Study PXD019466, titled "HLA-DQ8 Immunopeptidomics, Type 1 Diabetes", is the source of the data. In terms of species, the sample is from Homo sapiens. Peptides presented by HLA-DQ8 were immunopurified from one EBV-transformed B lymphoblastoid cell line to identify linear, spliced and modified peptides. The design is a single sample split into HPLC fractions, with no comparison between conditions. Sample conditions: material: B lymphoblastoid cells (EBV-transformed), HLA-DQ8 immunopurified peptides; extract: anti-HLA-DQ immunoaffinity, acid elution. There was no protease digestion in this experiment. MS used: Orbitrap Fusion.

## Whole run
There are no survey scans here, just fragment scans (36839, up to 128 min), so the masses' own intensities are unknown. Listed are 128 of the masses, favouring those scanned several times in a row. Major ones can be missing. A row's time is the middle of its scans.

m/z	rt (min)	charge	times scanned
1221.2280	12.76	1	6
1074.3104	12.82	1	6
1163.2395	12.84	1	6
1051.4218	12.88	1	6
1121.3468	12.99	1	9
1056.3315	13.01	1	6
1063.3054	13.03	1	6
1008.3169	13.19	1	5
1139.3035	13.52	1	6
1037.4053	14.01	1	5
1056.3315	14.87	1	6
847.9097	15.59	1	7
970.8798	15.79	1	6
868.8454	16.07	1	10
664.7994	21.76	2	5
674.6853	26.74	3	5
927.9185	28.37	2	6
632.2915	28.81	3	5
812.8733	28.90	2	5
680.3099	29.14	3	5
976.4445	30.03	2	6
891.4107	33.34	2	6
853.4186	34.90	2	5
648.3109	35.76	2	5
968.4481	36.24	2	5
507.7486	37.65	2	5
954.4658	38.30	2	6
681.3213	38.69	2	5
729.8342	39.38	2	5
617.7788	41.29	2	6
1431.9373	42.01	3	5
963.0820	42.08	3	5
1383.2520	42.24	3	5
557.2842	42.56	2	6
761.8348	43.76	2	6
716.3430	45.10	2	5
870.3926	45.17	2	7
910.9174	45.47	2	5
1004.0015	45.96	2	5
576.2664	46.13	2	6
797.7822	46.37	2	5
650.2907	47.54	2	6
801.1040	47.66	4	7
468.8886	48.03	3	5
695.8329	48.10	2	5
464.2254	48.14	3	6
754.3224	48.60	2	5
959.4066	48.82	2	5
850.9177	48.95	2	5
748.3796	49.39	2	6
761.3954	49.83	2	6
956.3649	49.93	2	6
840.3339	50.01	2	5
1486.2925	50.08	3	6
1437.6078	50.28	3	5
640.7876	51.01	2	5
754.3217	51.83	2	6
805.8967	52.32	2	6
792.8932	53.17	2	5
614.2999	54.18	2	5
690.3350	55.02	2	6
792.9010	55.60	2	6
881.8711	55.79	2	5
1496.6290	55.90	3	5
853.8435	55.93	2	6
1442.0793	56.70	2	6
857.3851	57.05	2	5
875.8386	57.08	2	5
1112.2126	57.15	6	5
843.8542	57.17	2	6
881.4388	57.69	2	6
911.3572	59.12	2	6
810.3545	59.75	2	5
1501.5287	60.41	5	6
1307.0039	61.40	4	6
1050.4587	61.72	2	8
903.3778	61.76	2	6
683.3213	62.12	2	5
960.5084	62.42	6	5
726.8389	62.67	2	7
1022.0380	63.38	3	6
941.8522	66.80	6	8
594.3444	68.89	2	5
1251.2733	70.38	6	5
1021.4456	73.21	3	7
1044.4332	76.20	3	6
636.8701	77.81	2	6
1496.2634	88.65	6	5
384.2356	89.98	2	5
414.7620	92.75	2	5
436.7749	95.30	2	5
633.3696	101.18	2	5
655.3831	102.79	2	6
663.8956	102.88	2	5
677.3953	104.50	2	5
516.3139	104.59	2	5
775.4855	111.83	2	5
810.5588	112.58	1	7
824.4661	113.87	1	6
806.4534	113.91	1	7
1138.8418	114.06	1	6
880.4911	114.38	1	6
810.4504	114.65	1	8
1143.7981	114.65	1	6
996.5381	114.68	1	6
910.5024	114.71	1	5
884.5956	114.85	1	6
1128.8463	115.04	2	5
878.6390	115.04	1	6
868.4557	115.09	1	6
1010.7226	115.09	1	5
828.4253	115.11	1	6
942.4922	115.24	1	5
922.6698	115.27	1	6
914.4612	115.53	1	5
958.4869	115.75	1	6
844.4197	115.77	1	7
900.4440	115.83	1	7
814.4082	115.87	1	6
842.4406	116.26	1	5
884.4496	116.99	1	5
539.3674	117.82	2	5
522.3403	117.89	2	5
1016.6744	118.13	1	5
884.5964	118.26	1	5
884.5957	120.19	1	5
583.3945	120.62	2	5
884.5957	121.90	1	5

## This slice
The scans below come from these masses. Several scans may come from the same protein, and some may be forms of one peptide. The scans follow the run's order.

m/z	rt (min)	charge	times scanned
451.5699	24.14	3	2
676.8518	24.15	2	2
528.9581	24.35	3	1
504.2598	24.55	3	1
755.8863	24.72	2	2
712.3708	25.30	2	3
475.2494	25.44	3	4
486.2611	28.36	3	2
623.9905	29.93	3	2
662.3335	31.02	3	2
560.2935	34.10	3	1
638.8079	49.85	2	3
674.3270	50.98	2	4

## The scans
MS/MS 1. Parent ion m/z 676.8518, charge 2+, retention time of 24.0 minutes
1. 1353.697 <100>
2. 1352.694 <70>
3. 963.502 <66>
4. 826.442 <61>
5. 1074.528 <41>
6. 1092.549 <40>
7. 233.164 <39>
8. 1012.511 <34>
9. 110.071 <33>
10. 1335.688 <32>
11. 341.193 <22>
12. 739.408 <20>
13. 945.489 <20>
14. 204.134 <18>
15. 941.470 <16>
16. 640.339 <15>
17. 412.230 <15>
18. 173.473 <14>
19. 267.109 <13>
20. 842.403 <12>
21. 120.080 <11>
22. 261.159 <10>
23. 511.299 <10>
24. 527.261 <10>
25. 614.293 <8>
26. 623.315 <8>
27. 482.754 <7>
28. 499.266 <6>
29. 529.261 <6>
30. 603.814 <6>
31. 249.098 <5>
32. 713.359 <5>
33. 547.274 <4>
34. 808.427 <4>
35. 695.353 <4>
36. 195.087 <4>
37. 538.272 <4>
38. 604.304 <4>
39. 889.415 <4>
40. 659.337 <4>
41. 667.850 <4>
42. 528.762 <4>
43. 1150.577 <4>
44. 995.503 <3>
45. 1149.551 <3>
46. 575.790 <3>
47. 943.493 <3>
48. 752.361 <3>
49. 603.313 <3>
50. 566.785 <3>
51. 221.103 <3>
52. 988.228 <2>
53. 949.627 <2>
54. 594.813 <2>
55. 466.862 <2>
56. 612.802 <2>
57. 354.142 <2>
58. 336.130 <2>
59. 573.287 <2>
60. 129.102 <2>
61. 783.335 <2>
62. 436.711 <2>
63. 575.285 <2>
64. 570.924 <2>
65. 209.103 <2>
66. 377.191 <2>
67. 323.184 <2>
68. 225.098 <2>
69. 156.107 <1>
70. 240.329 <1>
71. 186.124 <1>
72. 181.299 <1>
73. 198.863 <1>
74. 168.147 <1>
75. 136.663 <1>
Interpreted peaks: y2 +GK at 204.13, y3 +H at 341.19, y4 +A at 412.23, y5 +V at 511.30, y6 +E at 640.34, y7 +V at 739.41, y8 +S at 826.44, y9 +H at 963.50, y10 +E at 1092.55, y11 2+ +I at 603.31, b2 +FI at 261.16, b4 +EH at 527.26, b5 +S at 614.29, b6 +V at 713.36, b7 +E at 842.40, b8 +V at 941.47, b9 +A at 1012.51, b10 2+ +H at 575.29, y1-H2O at 129.10, y2-H2O at 186.12, y3-H2O at 323.18, y6-NH3 at 623.32, y8-H2O at 808.43, y9-H2O at 945.49, y10-H2O at 1074.53, b6-H2O at 695.35, a2 at 233.16, a4 at 499.27, precursor-H2O 2+ at 667.85, precursor at 1352.69, internal HG at 195.09, internal AH at 209.10, internal HS at 225.10, internal EH-H2O at 249.10, internal EH at 267.11, internal EHS-H2O at 336.13, internal EHS at 354.14, immonium H at 110.07, immonium F at 120.08, precursor M+1 at 1353.70
Candidates:
#1 FIEHSVEVAHGK, confident, 99%

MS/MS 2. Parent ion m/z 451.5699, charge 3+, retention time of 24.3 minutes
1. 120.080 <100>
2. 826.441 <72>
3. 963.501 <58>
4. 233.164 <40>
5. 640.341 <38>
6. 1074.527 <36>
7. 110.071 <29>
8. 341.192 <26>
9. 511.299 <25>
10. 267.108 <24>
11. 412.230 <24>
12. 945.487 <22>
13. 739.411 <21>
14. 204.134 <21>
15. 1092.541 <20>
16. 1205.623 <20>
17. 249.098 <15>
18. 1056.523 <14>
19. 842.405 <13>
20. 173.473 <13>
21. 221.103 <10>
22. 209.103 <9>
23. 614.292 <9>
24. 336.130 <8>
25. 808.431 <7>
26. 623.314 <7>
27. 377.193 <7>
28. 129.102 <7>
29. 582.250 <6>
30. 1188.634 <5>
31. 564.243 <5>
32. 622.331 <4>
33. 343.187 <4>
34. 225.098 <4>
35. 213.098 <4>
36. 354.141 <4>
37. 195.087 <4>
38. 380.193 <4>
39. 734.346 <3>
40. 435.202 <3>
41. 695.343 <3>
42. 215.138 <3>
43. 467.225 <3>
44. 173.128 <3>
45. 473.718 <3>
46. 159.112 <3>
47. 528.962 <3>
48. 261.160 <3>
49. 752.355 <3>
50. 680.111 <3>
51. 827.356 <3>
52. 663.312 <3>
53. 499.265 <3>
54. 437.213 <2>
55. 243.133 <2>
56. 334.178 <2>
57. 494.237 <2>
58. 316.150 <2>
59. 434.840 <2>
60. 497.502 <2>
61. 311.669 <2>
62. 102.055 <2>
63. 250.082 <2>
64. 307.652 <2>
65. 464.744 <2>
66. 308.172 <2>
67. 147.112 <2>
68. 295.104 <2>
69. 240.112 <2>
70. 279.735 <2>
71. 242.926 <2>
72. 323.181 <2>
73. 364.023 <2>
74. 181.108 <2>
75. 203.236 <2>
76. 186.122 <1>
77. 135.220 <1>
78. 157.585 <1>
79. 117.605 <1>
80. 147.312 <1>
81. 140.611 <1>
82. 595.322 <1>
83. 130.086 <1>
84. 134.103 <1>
Same neutral mass as scan 1, in a different charge state and at about the same time. Shared peaks include scan 1's y3, y4, y5, y6, y7, y8, y9 and y10.
Interpreted peaks: y1 +K at 147.11, y2 +G at 204.13, y3 +H at 341.19, y4 +A at 412.23, y5 +V at 511.30, y6 +E at 640.34, y7 +V at 739.41, y8 +S at 826.44, y9 +H at 963.50, y10 +E at 1092.54, y11 +I at 1205.62, b2 +FI at 261.16, b5 +EHS at 614.29, b5 2+ at 307.65, b7 +VE at 842.41, y1-H2O at 129.10, y1-NH3 at 130.09, y2-H2O at 186.12, y3-H2O at 323.18, y6-H2O at 622.33, y6-NH3 at 623.31, y6-H2O 2+ at 311.67, y8-H2O at 808.43, y9-H2O at 945.49, y10-H2O at 1074.53, a2 at 233.16, internal AH-CO at 181.11, internal HG at 195.09, internal AH at 209.10, internal IE-CO at 215.14, internal HS at 225.10, internal IE at 243.13, internal EH-H2O at 249.10, internal EH at 267.11, internal VAH at 308.17, internal SVE at 316.15, internal EHS-H2O at 336.13, internal EHS at 354.14, internal IEH at 380.19, internal EVAH at 437.21, internal IEHS at 467.23, immonium E at 102.06, immonium H at 110.07, immonium F at 120.08
Candidates:
#1 FIEHSVEVAHGK, confident, 99%

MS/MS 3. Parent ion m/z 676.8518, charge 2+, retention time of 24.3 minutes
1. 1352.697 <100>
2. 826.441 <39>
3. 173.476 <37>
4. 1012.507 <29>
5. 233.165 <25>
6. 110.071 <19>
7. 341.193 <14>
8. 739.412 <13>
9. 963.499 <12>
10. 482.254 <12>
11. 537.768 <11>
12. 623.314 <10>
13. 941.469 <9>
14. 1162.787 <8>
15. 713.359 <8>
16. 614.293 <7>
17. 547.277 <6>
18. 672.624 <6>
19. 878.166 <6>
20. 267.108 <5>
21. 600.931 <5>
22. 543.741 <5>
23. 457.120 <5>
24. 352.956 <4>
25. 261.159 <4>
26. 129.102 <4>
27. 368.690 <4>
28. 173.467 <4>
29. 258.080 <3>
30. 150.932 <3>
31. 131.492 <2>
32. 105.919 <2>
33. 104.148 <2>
Same precursor as scan 1 and at about the same time. The peaks in common include that scan's b5, b6, b8, b9, y3, y7, y8 and y9.
Interpreted peaks: y3 +HGK at 341.19, y7 at 739.41, y8 +S at 826.44, y9 +H at 963.50, y9 2+ at 482.25, b2 +FI at 261.16, b5 +EHS at 614.29, b6 +V at 713.36, b8 +EV at 941.47, b9 +A at 1012.51, y1-H2O at 129.10, y6-NH3 at 623.31, y10-H2O 2+ at 537.77, a2 at 233.17, precursor at 1352.70, internal EH at 267.11, immonium H at 110.07
Candidates:
#1 FIEHSVEVAHGK, confident, 99%

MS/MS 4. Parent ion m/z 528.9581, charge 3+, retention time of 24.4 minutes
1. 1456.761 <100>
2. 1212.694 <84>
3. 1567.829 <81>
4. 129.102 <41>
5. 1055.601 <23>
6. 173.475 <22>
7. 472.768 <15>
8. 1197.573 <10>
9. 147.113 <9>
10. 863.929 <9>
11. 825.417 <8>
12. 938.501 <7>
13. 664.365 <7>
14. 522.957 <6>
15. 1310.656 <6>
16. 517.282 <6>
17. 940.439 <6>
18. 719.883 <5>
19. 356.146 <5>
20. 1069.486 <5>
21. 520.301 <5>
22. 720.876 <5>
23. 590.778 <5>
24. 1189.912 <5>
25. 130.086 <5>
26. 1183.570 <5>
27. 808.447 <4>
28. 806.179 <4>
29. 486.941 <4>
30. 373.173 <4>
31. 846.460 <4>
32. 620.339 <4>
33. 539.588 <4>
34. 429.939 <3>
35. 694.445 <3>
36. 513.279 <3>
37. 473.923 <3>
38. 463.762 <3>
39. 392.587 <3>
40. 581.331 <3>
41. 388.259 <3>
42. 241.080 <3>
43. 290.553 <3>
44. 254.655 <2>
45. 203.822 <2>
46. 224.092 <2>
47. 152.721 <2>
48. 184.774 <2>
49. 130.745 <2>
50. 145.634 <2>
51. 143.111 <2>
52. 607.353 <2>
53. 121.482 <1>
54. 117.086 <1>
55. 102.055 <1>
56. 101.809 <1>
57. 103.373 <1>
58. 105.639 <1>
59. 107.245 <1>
Interpreted peaks: y1 +K at 147.11, y7 at 846.46, y10 +PIR at 1212.69, y11 2+ +D at 664.37, y12 +E at 1456.76, b3 +KED at 373.17, b10 at 1197.57, b11 +L at 1310.66, b12 2+ +K at 719.88, y1-H2O at 129.10, y1-NH3 at 130.09, b3-NH3 at 356.15, b10-NH3 2+ at 590.78, precursor-H2O 3+ at 522.96, immonium E at 102.06
Candidates:
#1 KEDPIRAEEELKK, confident, 99%

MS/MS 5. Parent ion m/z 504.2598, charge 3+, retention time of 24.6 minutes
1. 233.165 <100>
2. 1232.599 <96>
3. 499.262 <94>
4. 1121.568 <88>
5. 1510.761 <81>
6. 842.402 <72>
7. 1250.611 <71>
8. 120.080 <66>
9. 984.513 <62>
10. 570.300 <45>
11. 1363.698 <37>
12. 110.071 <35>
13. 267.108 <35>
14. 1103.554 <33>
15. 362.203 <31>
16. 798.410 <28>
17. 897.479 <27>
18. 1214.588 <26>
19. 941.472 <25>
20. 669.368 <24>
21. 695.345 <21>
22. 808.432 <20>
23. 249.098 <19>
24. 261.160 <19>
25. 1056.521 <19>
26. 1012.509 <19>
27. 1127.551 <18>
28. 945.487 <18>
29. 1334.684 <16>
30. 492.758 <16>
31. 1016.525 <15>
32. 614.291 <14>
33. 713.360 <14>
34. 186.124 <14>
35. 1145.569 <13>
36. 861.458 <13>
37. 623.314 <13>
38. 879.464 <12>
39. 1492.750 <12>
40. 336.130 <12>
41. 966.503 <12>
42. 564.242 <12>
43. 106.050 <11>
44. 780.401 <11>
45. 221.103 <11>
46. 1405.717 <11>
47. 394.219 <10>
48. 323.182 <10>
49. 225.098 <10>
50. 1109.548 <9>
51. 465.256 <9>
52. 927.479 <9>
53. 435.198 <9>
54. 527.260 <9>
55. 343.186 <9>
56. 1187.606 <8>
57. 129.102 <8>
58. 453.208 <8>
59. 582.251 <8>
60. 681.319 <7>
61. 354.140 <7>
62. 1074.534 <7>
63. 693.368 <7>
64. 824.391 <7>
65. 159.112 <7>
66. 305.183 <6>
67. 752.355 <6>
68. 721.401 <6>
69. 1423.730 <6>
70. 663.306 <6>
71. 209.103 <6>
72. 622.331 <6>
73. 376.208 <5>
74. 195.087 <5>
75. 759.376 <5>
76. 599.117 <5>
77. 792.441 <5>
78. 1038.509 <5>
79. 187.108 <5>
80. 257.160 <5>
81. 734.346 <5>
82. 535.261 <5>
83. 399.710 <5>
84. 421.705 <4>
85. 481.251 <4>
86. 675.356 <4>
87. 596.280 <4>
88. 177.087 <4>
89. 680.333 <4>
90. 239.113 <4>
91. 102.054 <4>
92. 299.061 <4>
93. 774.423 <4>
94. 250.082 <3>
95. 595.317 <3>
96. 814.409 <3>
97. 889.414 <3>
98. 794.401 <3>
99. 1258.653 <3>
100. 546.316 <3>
Against scan 1, the neutral mass is about 158.07 Da heavier. The peaks in common include scan 1's b2, b4, b5, b6, b7, b8 and b9. Shifted by that mass: scan 1's y2 to 362.20 (y4 here), y3 to 499.26 (y5 here), y4 to 570.30 (y6 here), y5 to 669.37 (y7 here), y6 to 798.41 (y8 here).
Interpreted peaks: y1 +S at 106.05, y2 +A at 177.09, y3 +K at 305.18, y4 +G at 362.20, y5 +H at 499.26, y6 +A at 570.30, y7 +V at 669.37, y8 +E at 798.41, y8 2+ at 399.71, y9 +V at 897.48, y10 +S at 984.51, y10 2+ at 492.76, y11 +H at 1121.57, y12 +E at 1250.61, y13 +I at 1363.70, b2 +FI at 261.16, b4 +EH at 527.26, b5 +S at 614.29, b6 +V at 713.36, b7 +E at 842.40, b7 2+ at 421.71, b8 +V at 941.47, b9 +A at 1012.51, b12 +HGK at 1334.68, b13 +A at 1405.72, y5-H2O at 481.25, y8-H2O at 780.40, y9-H2O at 879.46, y10-H2O at 966.50, y11-H2O at 1103.55, y12-H2O at 1232.60, b5-H2O at 596.28, b6-H2O at 695.35, b7-H2O at 824.39, a2 at 233.17, a7 at 814.41, precursor at 1510.76, internal SV-CO at 159.11, internal GK at 186.12, internal SV at 187.11, internal HG at 195.09, internal AH at 209.10, internal HS at 225.10, internal EH-CO at 239.11, internal EH-H2O at 249.10, internal GKA at 257.16, internal EH at 267.11, internal HGK at 323.18, internal EHS-H2O at 336.13, internal EHS at 354.14, internal AHGK at 394.22, internal EHSV at 453.21, immonium E at 102.05, immonium H at 110.07, immonium F at 120.08
Candidates:
#1 FIEHSVEVAHGKAS, confident, 99%

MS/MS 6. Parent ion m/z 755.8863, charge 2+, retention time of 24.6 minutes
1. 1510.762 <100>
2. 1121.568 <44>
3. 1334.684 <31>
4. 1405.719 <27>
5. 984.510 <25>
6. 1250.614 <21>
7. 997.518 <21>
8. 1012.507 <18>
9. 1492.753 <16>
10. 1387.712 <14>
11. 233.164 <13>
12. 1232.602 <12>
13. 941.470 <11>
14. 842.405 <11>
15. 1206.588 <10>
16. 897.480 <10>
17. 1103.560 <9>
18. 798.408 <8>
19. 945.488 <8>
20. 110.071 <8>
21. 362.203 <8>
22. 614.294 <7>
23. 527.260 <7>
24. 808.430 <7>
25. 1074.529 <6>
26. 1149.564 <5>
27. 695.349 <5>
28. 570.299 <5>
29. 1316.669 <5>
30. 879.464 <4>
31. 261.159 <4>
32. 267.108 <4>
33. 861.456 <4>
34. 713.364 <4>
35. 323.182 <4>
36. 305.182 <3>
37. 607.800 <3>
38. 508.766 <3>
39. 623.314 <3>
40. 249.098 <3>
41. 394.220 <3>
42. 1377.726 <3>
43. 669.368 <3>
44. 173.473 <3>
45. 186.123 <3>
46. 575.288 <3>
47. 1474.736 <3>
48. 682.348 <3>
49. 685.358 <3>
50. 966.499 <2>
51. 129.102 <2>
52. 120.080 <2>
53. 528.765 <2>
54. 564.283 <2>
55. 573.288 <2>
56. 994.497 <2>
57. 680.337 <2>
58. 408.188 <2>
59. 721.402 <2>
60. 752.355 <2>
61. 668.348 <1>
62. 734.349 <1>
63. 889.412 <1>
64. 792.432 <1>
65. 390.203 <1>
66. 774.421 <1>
Same neutral mass as scan 5, in a different charge state and at about the same time. Recurring here: scan 5's y4, y6, y7, y8, y9, y10, y11 and y12.
Interpreted peaks: y3 +KAS at 305.18, y4 +G at 362.20, y6 +AH at 570.30, y7 +V at 669.37, y8 +E at 798.41, y9 +V at 897.48, y10 +S at 984.51, y11 +H at 1121.57, y12 +E at 1250.61, y13 2+ +I at 682.35, b2 +FI at 261.16, b3 +E at 390.20, b4 +H at 527.26, b5 +S at 614.29, b6 +V at 713.36, b7 +E at 842.41, b8 +V at 941.47, b9 +A at 1012.51, b10 +H at 1149.56, b10 2+ at 575.29, b11 +G at 1206.59, b12 +K at 1334.68, b13 +A at 1405.72, y9-H2O at 879.46, y10-H2O at 966.50, y11-H2O at 1103.56, y12-H2O at 1232.60, b6-H2O at 695.35, b9-H2O at 994.50, b12-H2O at 1316.67, b13-H2O at 1387.71, a2 at 233.16, a13 at 1377.73, precursor at 1510.76, internal GK at 186.12, internal EH-H2O at 249.10, internal EH at 267.11, internal HGK at 323.18, internal AHGK at 394.22, immonium H at 110.07, immonium F at 120.08
Candidates:
#1 FIEHSVEVAHGKAS, confident, 99%

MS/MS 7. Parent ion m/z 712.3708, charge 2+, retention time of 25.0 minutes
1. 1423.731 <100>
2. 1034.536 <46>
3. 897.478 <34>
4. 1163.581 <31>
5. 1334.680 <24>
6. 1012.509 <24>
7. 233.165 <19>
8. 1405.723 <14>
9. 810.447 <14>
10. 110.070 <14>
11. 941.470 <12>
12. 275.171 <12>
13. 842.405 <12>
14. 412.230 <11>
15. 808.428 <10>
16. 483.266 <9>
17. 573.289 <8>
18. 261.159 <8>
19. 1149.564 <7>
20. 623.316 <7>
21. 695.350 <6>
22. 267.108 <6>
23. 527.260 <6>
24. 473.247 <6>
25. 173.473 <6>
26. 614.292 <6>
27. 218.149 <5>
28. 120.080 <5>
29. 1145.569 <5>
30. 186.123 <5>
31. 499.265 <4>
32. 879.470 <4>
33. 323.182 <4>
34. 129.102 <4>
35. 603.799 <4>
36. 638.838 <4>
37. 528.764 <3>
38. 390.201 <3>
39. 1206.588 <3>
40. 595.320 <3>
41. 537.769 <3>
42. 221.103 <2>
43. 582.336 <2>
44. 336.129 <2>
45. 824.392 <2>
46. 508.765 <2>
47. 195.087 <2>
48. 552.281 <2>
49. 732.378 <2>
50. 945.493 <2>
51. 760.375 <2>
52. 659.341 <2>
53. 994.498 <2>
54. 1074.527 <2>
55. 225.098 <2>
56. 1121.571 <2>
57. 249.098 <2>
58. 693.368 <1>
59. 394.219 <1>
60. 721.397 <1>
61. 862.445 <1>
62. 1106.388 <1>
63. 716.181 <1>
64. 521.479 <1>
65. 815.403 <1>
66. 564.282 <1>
Against scan 1, the neutral mass is about 71.04 Da heavier. Shared peaks include scan 1's b2, b4, b5, b7, b8 and b9. Moved by the same mass: that scan's y2 to 275.17 (y3 here), y3 to 412.23 (y4 here), y4 to 483.27 (y5 here), y5 to 582.34 (y6 here), y7 to 810.45 (y8 here).
Interpreted peaks: y2 +KA at 218.15, y3 +G at 275.17, y4 +H at 412.23, y5 +A at 483.27, y6 +V at 582.34, y8 +VE at 810.45, y9 +S at 897.48, y10 +H at 1034.54, y11 +E at 1163.58, y12 2+ +I at 638.84, b2 +FI at 261.16, b3 +E at 390.20, b4 +H at 527.26, b5 +S at 614.29, b7 +VE at 842.41, b8 +V at 941.47, b9 +A at 1012.51, b10 +H at 1149.56, b11 +G at 1206.59, b11 2+ at 603.80, b12 +K at 1334.68, y4-H2O at 394.22, y7-H2O at 693.37, y9-H2O at 879.47, y10-H2O 2+ at 508.77, y11-H2O at 1145.57, y11-H2O 2+ at 573.29, b6-H2O at 695.35, b7-H2O at 824.39, b9-H2O at 994.50, a2 at 233.17, a4 at 499.27, a10 at 1121.57, precursor at 1423.73, internal GK at 186.12, internal HG at 195.09, internal HS at 225.10, internal EH-H2O at 249.10, internal EH at 267.11, internal HGK at 323.18, immonium H at 110.07, immonium F at 120.08
Candidates:
#1 FIEHSVEVAHGKA, confident, 99%

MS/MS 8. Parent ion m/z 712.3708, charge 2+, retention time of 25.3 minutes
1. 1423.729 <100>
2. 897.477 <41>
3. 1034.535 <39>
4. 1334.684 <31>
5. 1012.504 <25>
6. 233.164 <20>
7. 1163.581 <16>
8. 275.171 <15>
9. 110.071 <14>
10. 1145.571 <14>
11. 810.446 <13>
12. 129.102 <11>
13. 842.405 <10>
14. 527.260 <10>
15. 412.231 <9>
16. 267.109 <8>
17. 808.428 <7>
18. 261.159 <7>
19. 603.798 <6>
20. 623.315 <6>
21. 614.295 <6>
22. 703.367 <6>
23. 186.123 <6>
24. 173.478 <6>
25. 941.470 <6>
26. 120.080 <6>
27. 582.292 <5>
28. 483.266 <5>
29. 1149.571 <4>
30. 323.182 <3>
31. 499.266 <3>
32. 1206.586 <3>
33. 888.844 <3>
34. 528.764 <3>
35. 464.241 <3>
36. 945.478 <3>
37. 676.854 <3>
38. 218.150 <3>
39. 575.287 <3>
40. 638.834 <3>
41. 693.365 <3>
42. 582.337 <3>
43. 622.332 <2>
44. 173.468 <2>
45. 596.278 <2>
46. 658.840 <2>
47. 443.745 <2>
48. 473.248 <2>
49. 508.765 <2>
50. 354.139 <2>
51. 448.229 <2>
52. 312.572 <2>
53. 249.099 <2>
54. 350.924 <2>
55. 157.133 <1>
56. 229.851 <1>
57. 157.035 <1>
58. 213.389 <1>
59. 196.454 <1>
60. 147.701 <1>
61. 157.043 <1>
The same precursor as scan 7 and at about the same time. The peaks in common include that scan's y4, y5, y6, y8, y9, y10, y11 and y12 2+.
Interpreted peaks: y2 +KA at 218.15, y3 +G at 275.17, y4 +H at 412.23, y5 +A at 483.27, y6 +V at 582.34, y8 +VE at 810.45, y9 +S at 897.48, y10 +H at 1034.54, y11 +E at 1163.58, y11 2+ at 582.29, y12 2+ +I at 638.83, b2 +FI at 261.16, b4 +EH at 527.26, b5 +S at 614.30, b7 +VE at 842.41, b8 +V at 941.47, b9 +A at 1012.50, b10 +H at 1149.57, b10 2+ at 575.29, b11 +G at 1206.59, b11 2+ at 603.80, b12 +K at 1334.68, y7-H2O at 693.37, y10-H2O 2+ at 508.77, y11-H2O at 1145.57, b5-H2O at 596.28, b12-H2O 2+ at 658.84, a2 at 233.16, a4 at 499.27, precursor-H2O 2+ at 703.37, precursor at 1423.73, internal GK at 186.12, internal EH-H2O at 249.10, internal EH at 267.11, internal HGK at 323.18, internal EHS at 354.14, immonium H at 110.07, immonium F at 120.08
Candidates:
#1 FIEHSVEVAHGKA, confident, 99%

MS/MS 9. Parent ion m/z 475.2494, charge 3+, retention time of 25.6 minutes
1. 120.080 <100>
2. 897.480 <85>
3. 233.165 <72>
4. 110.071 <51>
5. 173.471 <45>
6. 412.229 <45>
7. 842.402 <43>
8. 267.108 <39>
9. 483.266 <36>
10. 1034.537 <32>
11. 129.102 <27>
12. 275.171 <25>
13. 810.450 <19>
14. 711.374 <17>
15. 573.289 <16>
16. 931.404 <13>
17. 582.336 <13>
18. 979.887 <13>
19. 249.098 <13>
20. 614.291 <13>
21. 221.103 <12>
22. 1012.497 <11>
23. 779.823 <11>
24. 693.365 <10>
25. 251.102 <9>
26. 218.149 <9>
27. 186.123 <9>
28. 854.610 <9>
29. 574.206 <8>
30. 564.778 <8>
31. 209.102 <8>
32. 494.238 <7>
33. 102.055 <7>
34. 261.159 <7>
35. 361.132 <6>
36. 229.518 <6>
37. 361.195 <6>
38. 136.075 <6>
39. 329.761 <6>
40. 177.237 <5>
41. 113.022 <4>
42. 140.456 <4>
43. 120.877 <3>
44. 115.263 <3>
Same neutral mass as scan 7, in a different charge state. The peaks in common include that scan's y2, y3, y4, y5, y6, y8, y9 and y10.
Interpreted peaks: y2 +KA at 218.15, y3 +G at 275.17, y4 +H at 412.23, y5 +A at 483.27, y6 +V at 582.34, y7 +E at 711.37, y8 +V at 810.45, y9 +S at 897.48, y10 +H at 1034.54, b2 +FI at 261.16, b5 +EHS at 614.29, b7 +VE at 842.40, y7-H2O at 693.37, y11-H2O 2+ at 573.29, a2 at 233.17, internal GK at 186.12, internal AH at 209.10, internal EH-H2O at 249.10, internal EH at 267.11, immonium E at 102.06, immonium H at 110.07, immonium F at 120.08
Candidates:
#1 FIEHSVEVAHGKA, confident, 99%

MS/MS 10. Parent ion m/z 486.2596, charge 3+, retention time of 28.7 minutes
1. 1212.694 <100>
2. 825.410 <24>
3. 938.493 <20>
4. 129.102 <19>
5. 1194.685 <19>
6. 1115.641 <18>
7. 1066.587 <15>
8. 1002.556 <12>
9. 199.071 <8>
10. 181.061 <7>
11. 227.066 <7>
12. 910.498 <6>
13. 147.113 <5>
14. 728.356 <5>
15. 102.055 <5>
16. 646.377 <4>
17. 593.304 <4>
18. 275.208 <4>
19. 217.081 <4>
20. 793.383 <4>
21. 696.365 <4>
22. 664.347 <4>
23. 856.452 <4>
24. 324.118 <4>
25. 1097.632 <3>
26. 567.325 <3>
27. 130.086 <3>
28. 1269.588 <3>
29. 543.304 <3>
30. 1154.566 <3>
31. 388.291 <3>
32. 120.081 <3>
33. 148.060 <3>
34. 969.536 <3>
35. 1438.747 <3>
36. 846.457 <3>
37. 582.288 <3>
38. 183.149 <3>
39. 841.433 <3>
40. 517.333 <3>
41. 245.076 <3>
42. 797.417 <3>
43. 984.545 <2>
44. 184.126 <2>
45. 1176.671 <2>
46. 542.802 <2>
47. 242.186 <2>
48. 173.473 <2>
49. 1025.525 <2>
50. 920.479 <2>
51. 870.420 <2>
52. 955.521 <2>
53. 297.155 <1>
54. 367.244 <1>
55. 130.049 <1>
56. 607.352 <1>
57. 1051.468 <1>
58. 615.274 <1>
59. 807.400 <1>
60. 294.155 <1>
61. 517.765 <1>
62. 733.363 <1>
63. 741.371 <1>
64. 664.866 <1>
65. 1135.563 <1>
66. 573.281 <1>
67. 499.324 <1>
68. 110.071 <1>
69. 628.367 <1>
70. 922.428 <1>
Against scan 4, this peptide measures about 128.10 Da lighter. Shared peaks include that scan's y1, y7 and y10. Shifted by that mass: scan 4's b3 to 245.08 (b2 here).
Interpreted peaks: y1 +K at 147.11, y2 +K at 275.21, y3 +L at 388.29, y4 +E at 517.33, y5 +E at 646.38, y7 +AE at 846.46, y8 +R at 1002.56, y9 +I at 1115.64, y10 +P at 1212.69, b2 +ED at 245.08, y1-H2O at 129.10, y1-NH3 at 130.09, y4-H2O at 499.32, y5-H2O at 628.37, y8-H2O at 984.55, y9-H2O at 1097.63, y10-H2O at 1194.69, b2-H2O at 227.07, b3-H2O at 324.12, b5-H2O at 593.30, b5-H2O 2+ at 297.16, b6-H2O at 664.35, b7-H2O at 793.38, b8-H2O at 922.43, b9-H2O at 1051.47, a1 at 102.06, a2 at 217.08, internal LK at 242.19, internal PIR at 367.24, internal PIRAE at 567.33, internal PIRAEE at 696.37
Candidates:
#1 EDPIRAEEELKK, confident, 99%

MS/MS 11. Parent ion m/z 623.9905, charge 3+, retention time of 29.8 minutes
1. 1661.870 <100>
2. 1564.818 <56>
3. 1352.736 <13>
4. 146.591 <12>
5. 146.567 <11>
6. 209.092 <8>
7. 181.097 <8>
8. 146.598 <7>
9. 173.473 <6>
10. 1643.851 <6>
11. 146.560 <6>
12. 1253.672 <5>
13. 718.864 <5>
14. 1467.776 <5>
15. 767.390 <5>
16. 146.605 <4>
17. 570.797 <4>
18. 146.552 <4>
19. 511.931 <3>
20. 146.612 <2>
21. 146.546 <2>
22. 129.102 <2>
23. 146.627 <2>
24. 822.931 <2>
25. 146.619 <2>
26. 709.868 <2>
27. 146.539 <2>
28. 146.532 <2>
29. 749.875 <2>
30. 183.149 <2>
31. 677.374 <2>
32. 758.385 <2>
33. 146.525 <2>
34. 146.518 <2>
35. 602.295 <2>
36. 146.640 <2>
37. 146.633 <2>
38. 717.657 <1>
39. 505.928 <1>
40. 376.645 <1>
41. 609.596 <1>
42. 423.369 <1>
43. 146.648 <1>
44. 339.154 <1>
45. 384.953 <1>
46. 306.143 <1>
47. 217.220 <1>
Interpreted peaks: y9 2+ at 570.80, y10 +L at 1253.67, y11 +V at 1352.74, y12 +D at 1467.78, y13 +P at 1564.82, y14 +P at 1661.87, b2 +[-17.0265]-QP at 209.09, b3 +P at 306.14, y1-H2O at 129.10, y14-H2O at 1643.85, y14-NH3 2+ at 822.93, a2 at 181.10
Candidates:
#1 [-17.0265]-QPPPDVLHAERTQRDK, fairly confident, 90%

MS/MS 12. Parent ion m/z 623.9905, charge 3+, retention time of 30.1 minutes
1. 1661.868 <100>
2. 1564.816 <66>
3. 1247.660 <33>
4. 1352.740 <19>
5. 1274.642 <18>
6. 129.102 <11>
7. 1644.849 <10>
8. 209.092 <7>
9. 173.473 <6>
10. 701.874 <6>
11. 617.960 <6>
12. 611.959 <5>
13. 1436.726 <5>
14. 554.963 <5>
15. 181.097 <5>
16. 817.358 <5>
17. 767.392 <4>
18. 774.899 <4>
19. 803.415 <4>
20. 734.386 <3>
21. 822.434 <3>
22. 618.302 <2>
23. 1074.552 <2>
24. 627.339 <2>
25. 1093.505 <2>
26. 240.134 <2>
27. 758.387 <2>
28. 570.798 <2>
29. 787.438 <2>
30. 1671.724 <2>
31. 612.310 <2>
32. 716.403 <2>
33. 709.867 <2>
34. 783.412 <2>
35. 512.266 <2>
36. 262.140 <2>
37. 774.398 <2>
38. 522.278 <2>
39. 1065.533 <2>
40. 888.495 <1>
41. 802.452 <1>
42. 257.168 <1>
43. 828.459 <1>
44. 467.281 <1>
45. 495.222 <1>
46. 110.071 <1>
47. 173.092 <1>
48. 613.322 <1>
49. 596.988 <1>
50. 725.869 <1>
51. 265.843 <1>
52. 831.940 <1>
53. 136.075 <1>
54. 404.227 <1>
The same precursor as scan 11 and at about the same time. Shared peaks include scan 11's b2, y9 2+, y11, y13 and y14.
Interpreted peaks: y2 +DK at 262.14, y9 2+ at 570.80, y10 2+ +L at 627.34, y11 +V at 1352.74, y12 2+ +D at 734.39, y13 +P at 1564.82, y13 3+ at 522.28, y14 +P at 1661.87, b2 +[-17.0265]-QP at 209.09, b11 2+ at 612.31, y1-H2O at 129.10, y12-NH3 2+ at 725.87, y13-NH3 2+ at 774.40, y14-NH3 at 1644.85, y14-H2O 2+ at 822.43, a2 at 181.10, immonium H at 110.07
Candidates:
#1 [-17.0265]-QPPPDVLHAERTQRDK, confident, 99%

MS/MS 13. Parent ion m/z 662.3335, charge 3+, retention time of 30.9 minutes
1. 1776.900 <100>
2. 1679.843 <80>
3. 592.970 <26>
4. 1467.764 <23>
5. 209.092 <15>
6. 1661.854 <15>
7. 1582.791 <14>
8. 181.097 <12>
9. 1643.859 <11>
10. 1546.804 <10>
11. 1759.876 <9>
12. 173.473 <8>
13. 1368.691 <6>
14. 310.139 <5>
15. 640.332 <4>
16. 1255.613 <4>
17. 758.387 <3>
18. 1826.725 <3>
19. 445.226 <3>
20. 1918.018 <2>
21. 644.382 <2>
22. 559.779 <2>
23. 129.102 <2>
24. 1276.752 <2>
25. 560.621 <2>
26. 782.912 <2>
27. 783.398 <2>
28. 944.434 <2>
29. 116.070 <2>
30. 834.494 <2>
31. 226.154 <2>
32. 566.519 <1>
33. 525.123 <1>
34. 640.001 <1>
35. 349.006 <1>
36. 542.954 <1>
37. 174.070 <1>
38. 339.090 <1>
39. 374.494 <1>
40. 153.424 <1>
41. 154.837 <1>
Against scan 11, the neutral mass is about 115.03 Da heavier. The peaks in common include scan 11's b2. Shifted by that mass: scan 11's y10 to 1368.69 (y11 here), y11 to 1467.76 (y12 here), y12 to 1582.79 (y13 here), y13 to 1679.84 (y14 here), y14 to 1776.90 (y15 here).
Interpreted peaks: y9 2+ at 559.78, y10 +H at 1255.61, y11 +L at 1368.69, y12 +V at 1467.76, y13 +D at 1582.79, y14 +P at 1679.84, y14 3+ at 560.62, y15 +P at 1776.90, y15 3+ at 592.97, b2 +[-17.0265]-QP at 209.09, y15-NH3 at 1759.88, a2 at 181.10, internal PPD at 310.14
Candidates:
#1 [-17.0265]-QPPPDVLHAERTQRDKD, fairly confident, 90%

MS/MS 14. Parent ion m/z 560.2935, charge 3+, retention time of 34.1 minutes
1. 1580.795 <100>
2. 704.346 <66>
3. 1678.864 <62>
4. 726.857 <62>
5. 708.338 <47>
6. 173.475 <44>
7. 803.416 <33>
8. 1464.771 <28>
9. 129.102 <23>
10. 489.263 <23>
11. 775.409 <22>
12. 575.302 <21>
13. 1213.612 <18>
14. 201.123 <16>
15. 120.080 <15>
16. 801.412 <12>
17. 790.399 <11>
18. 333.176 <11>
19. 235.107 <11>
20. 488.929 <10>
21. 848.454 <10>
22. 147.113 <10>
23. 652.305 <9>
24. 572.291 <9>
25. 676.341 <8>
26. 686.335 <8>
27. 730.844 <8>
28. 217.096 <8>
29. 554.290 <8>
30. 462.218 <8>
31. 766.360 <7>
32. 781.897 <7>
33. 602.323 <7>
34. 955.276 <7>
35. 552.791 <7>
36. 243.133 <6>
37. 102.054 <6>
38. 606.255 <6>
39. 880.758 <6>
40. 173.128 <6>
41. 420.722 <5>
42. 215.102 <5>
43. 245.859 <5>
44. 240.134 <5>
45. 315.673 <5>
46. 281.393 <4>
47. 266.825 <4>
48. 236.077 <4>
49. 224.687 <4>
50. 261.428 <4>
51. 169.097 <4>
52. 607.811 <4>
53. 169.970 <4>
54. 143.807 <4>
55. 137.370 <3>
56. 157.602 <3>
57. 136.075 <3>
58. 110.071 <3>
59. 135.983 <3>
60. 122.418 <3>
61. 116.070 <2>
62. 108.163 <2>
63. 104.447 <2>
Interpreted peaks: y1 +K at 147.11, y3 +GE at 333.18, y4 +E at 462.22, y5 +I at 575.30, y6 +E at 704.35, y7 +V at 803.42, y12 at 1464.77, y12 3+ at 488.93, y13 2+ +D at 790.40, b2 +VD at 215.10, b6 at 775.41, b9 2+ +TVE at 552.79, y1-H2O at 129.10, y6-H2O at 686.34, y10-H2O 2+ at 572.29, precursor-H2O 3+ at 554.29, precursor at 1678.86, immonium E at 102.05, immonium F at 120.08
Candidates:
#1 VDFREKTVEIEGEK, confident, 99%

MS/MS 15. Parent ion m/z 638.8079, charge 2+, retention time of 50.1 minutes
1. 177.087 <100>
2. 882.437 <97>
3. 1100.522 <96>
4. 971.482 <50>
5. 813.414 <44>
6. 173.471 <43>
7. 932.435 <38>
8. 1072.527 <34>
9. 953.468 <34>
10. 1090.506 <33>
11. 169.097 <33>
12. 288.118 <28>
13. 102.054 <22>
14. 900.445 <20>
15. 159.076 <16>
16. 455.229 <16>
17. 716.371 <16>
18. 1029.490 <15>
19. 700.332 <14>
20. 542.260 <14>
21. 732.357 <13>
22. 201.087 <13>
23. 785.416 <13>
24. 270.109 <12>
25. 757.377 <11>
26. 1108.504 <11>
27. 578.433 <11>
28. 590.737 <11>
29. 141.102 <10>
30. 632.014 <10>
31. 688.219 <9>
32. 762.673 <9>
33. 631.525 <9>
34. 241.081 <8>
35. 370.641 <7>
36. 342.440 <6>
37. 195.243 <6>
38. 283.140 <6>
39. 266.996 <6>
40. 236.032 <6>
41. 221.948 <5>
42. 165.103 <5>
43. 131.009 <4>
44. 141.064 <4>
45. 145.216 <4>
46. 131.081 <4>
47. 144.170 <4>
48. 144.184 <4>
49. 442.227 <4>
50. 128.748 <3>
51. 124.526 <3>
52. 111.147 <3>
Interpreted peaks: y2 +SA at 177.09, y11 at 1108.50, b2 +AP at 169.10, b7 at 700.33, b8 +I at 813.41, b9 +S at 900.45, b10 +A at 971.48, b11 +E at 1100.52, y2-H2O at 159.08, y3-H2O at 288.12, y11-H2O at 1090.51, b9-H2O at 882.44, b10-H2O at 953.47, a2 at 141.10, a8 at 785.42, a11 at 1072.53, internal AE at 201.09, internal PPPY at 455.23, internal PPPYS at 542.26, immonium E at 102.05
Candidates:
#1 APPPYSSISAESA, confident, 99%

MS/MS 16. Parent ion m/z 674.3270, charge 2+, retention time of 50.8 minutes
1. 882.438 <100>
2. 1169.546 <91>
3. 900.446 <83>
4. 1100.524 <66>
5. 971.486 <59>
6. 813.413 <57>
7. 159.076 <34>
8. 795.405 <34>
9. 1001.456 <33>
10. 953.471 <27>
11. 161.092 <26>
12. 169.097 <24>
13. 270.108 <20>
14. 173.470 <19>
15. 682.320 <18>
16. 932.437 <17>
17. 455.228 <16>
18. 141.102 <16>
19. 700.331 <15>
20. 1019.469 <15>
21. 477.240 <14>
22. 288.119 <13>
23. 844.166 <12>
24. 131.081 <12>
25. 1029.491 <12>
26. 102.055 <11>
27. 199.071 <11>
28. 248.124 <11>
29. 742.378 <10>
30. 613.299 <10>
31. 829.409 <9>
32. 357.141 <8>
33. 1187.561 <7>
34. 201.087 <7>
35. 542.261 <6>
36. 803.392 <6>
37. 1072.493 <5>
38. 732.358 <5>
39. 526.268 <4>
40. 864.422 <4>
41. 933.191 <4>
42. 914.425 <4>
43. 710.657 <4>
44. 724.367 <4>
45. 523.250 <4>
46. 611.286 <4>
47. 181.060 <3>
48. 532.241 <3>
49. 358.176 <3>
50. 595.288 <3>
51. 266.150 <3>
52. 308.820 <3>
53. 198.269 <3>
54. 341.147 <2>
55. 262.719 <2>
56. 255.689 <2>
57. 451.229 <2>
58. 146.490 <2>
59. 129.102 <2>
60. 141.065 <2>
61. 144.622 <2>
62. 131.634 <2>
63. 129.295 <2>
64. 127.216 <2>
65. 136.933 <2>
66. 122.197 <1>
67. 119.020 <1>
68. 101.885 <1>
Compared with scan 15, this peptide measures about 71.04 Da heavier. Shared peaks include that scan's b2, b7, b8, b9, b10 and b11. Moved by the same mass: scan 15's y2 to 248.12 (y3 here).
Interpreted peaks: y2 +AA at 161.09, y3 +S at 248.12, b2 +AP at 169.10, b3 +P at 266.15, b5 +PY at 526.27, b6 +S at 613.30, b7 +S at 700.33, b8 +I at 813.41, b9 +S at 900.45, b10 +A at 971.49, b11 +E at 1100.52, b12 +S at 1187.56, b6-H2O at 595.29, b7-H2O at 682.32, b8-H2O at 795.41, b9-H2O at 882.44, b10-H2O at 953.47, b12-H2O at 1169.55, a2 at 141.10, internal SA-CO at 131.08, internal SA-H2O at 141.07, internal SA at 159.08, internal AE at 201.09, internal SAE-H2O at 270.11, internal SAE at 288.12, internal PPY at 358.18, internal PPPY at 455.23, internal PPYSS at 532.24, internal PPPYS at 542.26, immonium E at 102.06
Candidates:
#1 APPPYSSISAESAA, confident, 98%

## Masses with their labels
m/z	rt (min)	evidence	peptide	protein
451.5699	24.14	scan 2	FIEHSVEVAHGK	LAPTM5
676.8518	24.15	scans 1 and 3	FIEHSVEVAHGK	LAPTM5
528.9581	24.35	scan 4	KEDPIRAEEELKK	PLD1
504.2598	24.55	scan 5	FIEHSVEVAHGKAS	LAPTM5
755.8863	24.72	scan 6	FIEHSVEVAHGKAS	LAPTM5
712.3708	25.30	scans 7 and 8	FIEHSVEVAHGKA	LAPTM5
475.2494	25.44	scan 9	FIEHSVEVAHGKA	LAPTM5
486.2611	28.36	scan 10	EDPIRAEEELKK	PLD1
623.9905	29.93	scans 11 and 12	[-17.0265]-QPPPDVLHAERTQRDK	CR1L (or a close relative)
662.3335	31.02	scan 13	[-17.0265]-QPPPDVLHAERTQRDKD	CR1L (or a close relative)
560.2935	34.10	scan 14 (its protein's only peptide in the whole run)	VDFREKTVEIEGEK	RAB33A (rests on one peptide)
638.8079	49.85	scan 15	APPPYSSISAESA	NDFIP1
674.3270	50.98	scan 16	APPPYSSISAESAA	NDFIP1

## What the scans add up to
- Scans 1, 2, 3, 5, 6, 7, 8 and 9: 3 peptides of Lysosomal-associated transmembrane protein 5 (LAPTM5, Q13571). These scans cover residues 36-49 of its 262 residues.
- Scans 4 and 10: 2 peptides of Phospholipase D1 (PLD1, Q13393). These scans cover residues 1027-1039 of its 1074 residues.
- Scans 11, 12 and 13: 2 peptides of Complement component receptor 1-like protein (CR1L, Q2VPA4). These scans cover residues 290-306 of its 569 residues. Each could also come from a close relative.
- Scans 15 and 16: 2 peptides of NEDD4 family-interacting protein 1 (NDFIP1, Q9BT67). These scans cover residues 38-51 of its 221 residues.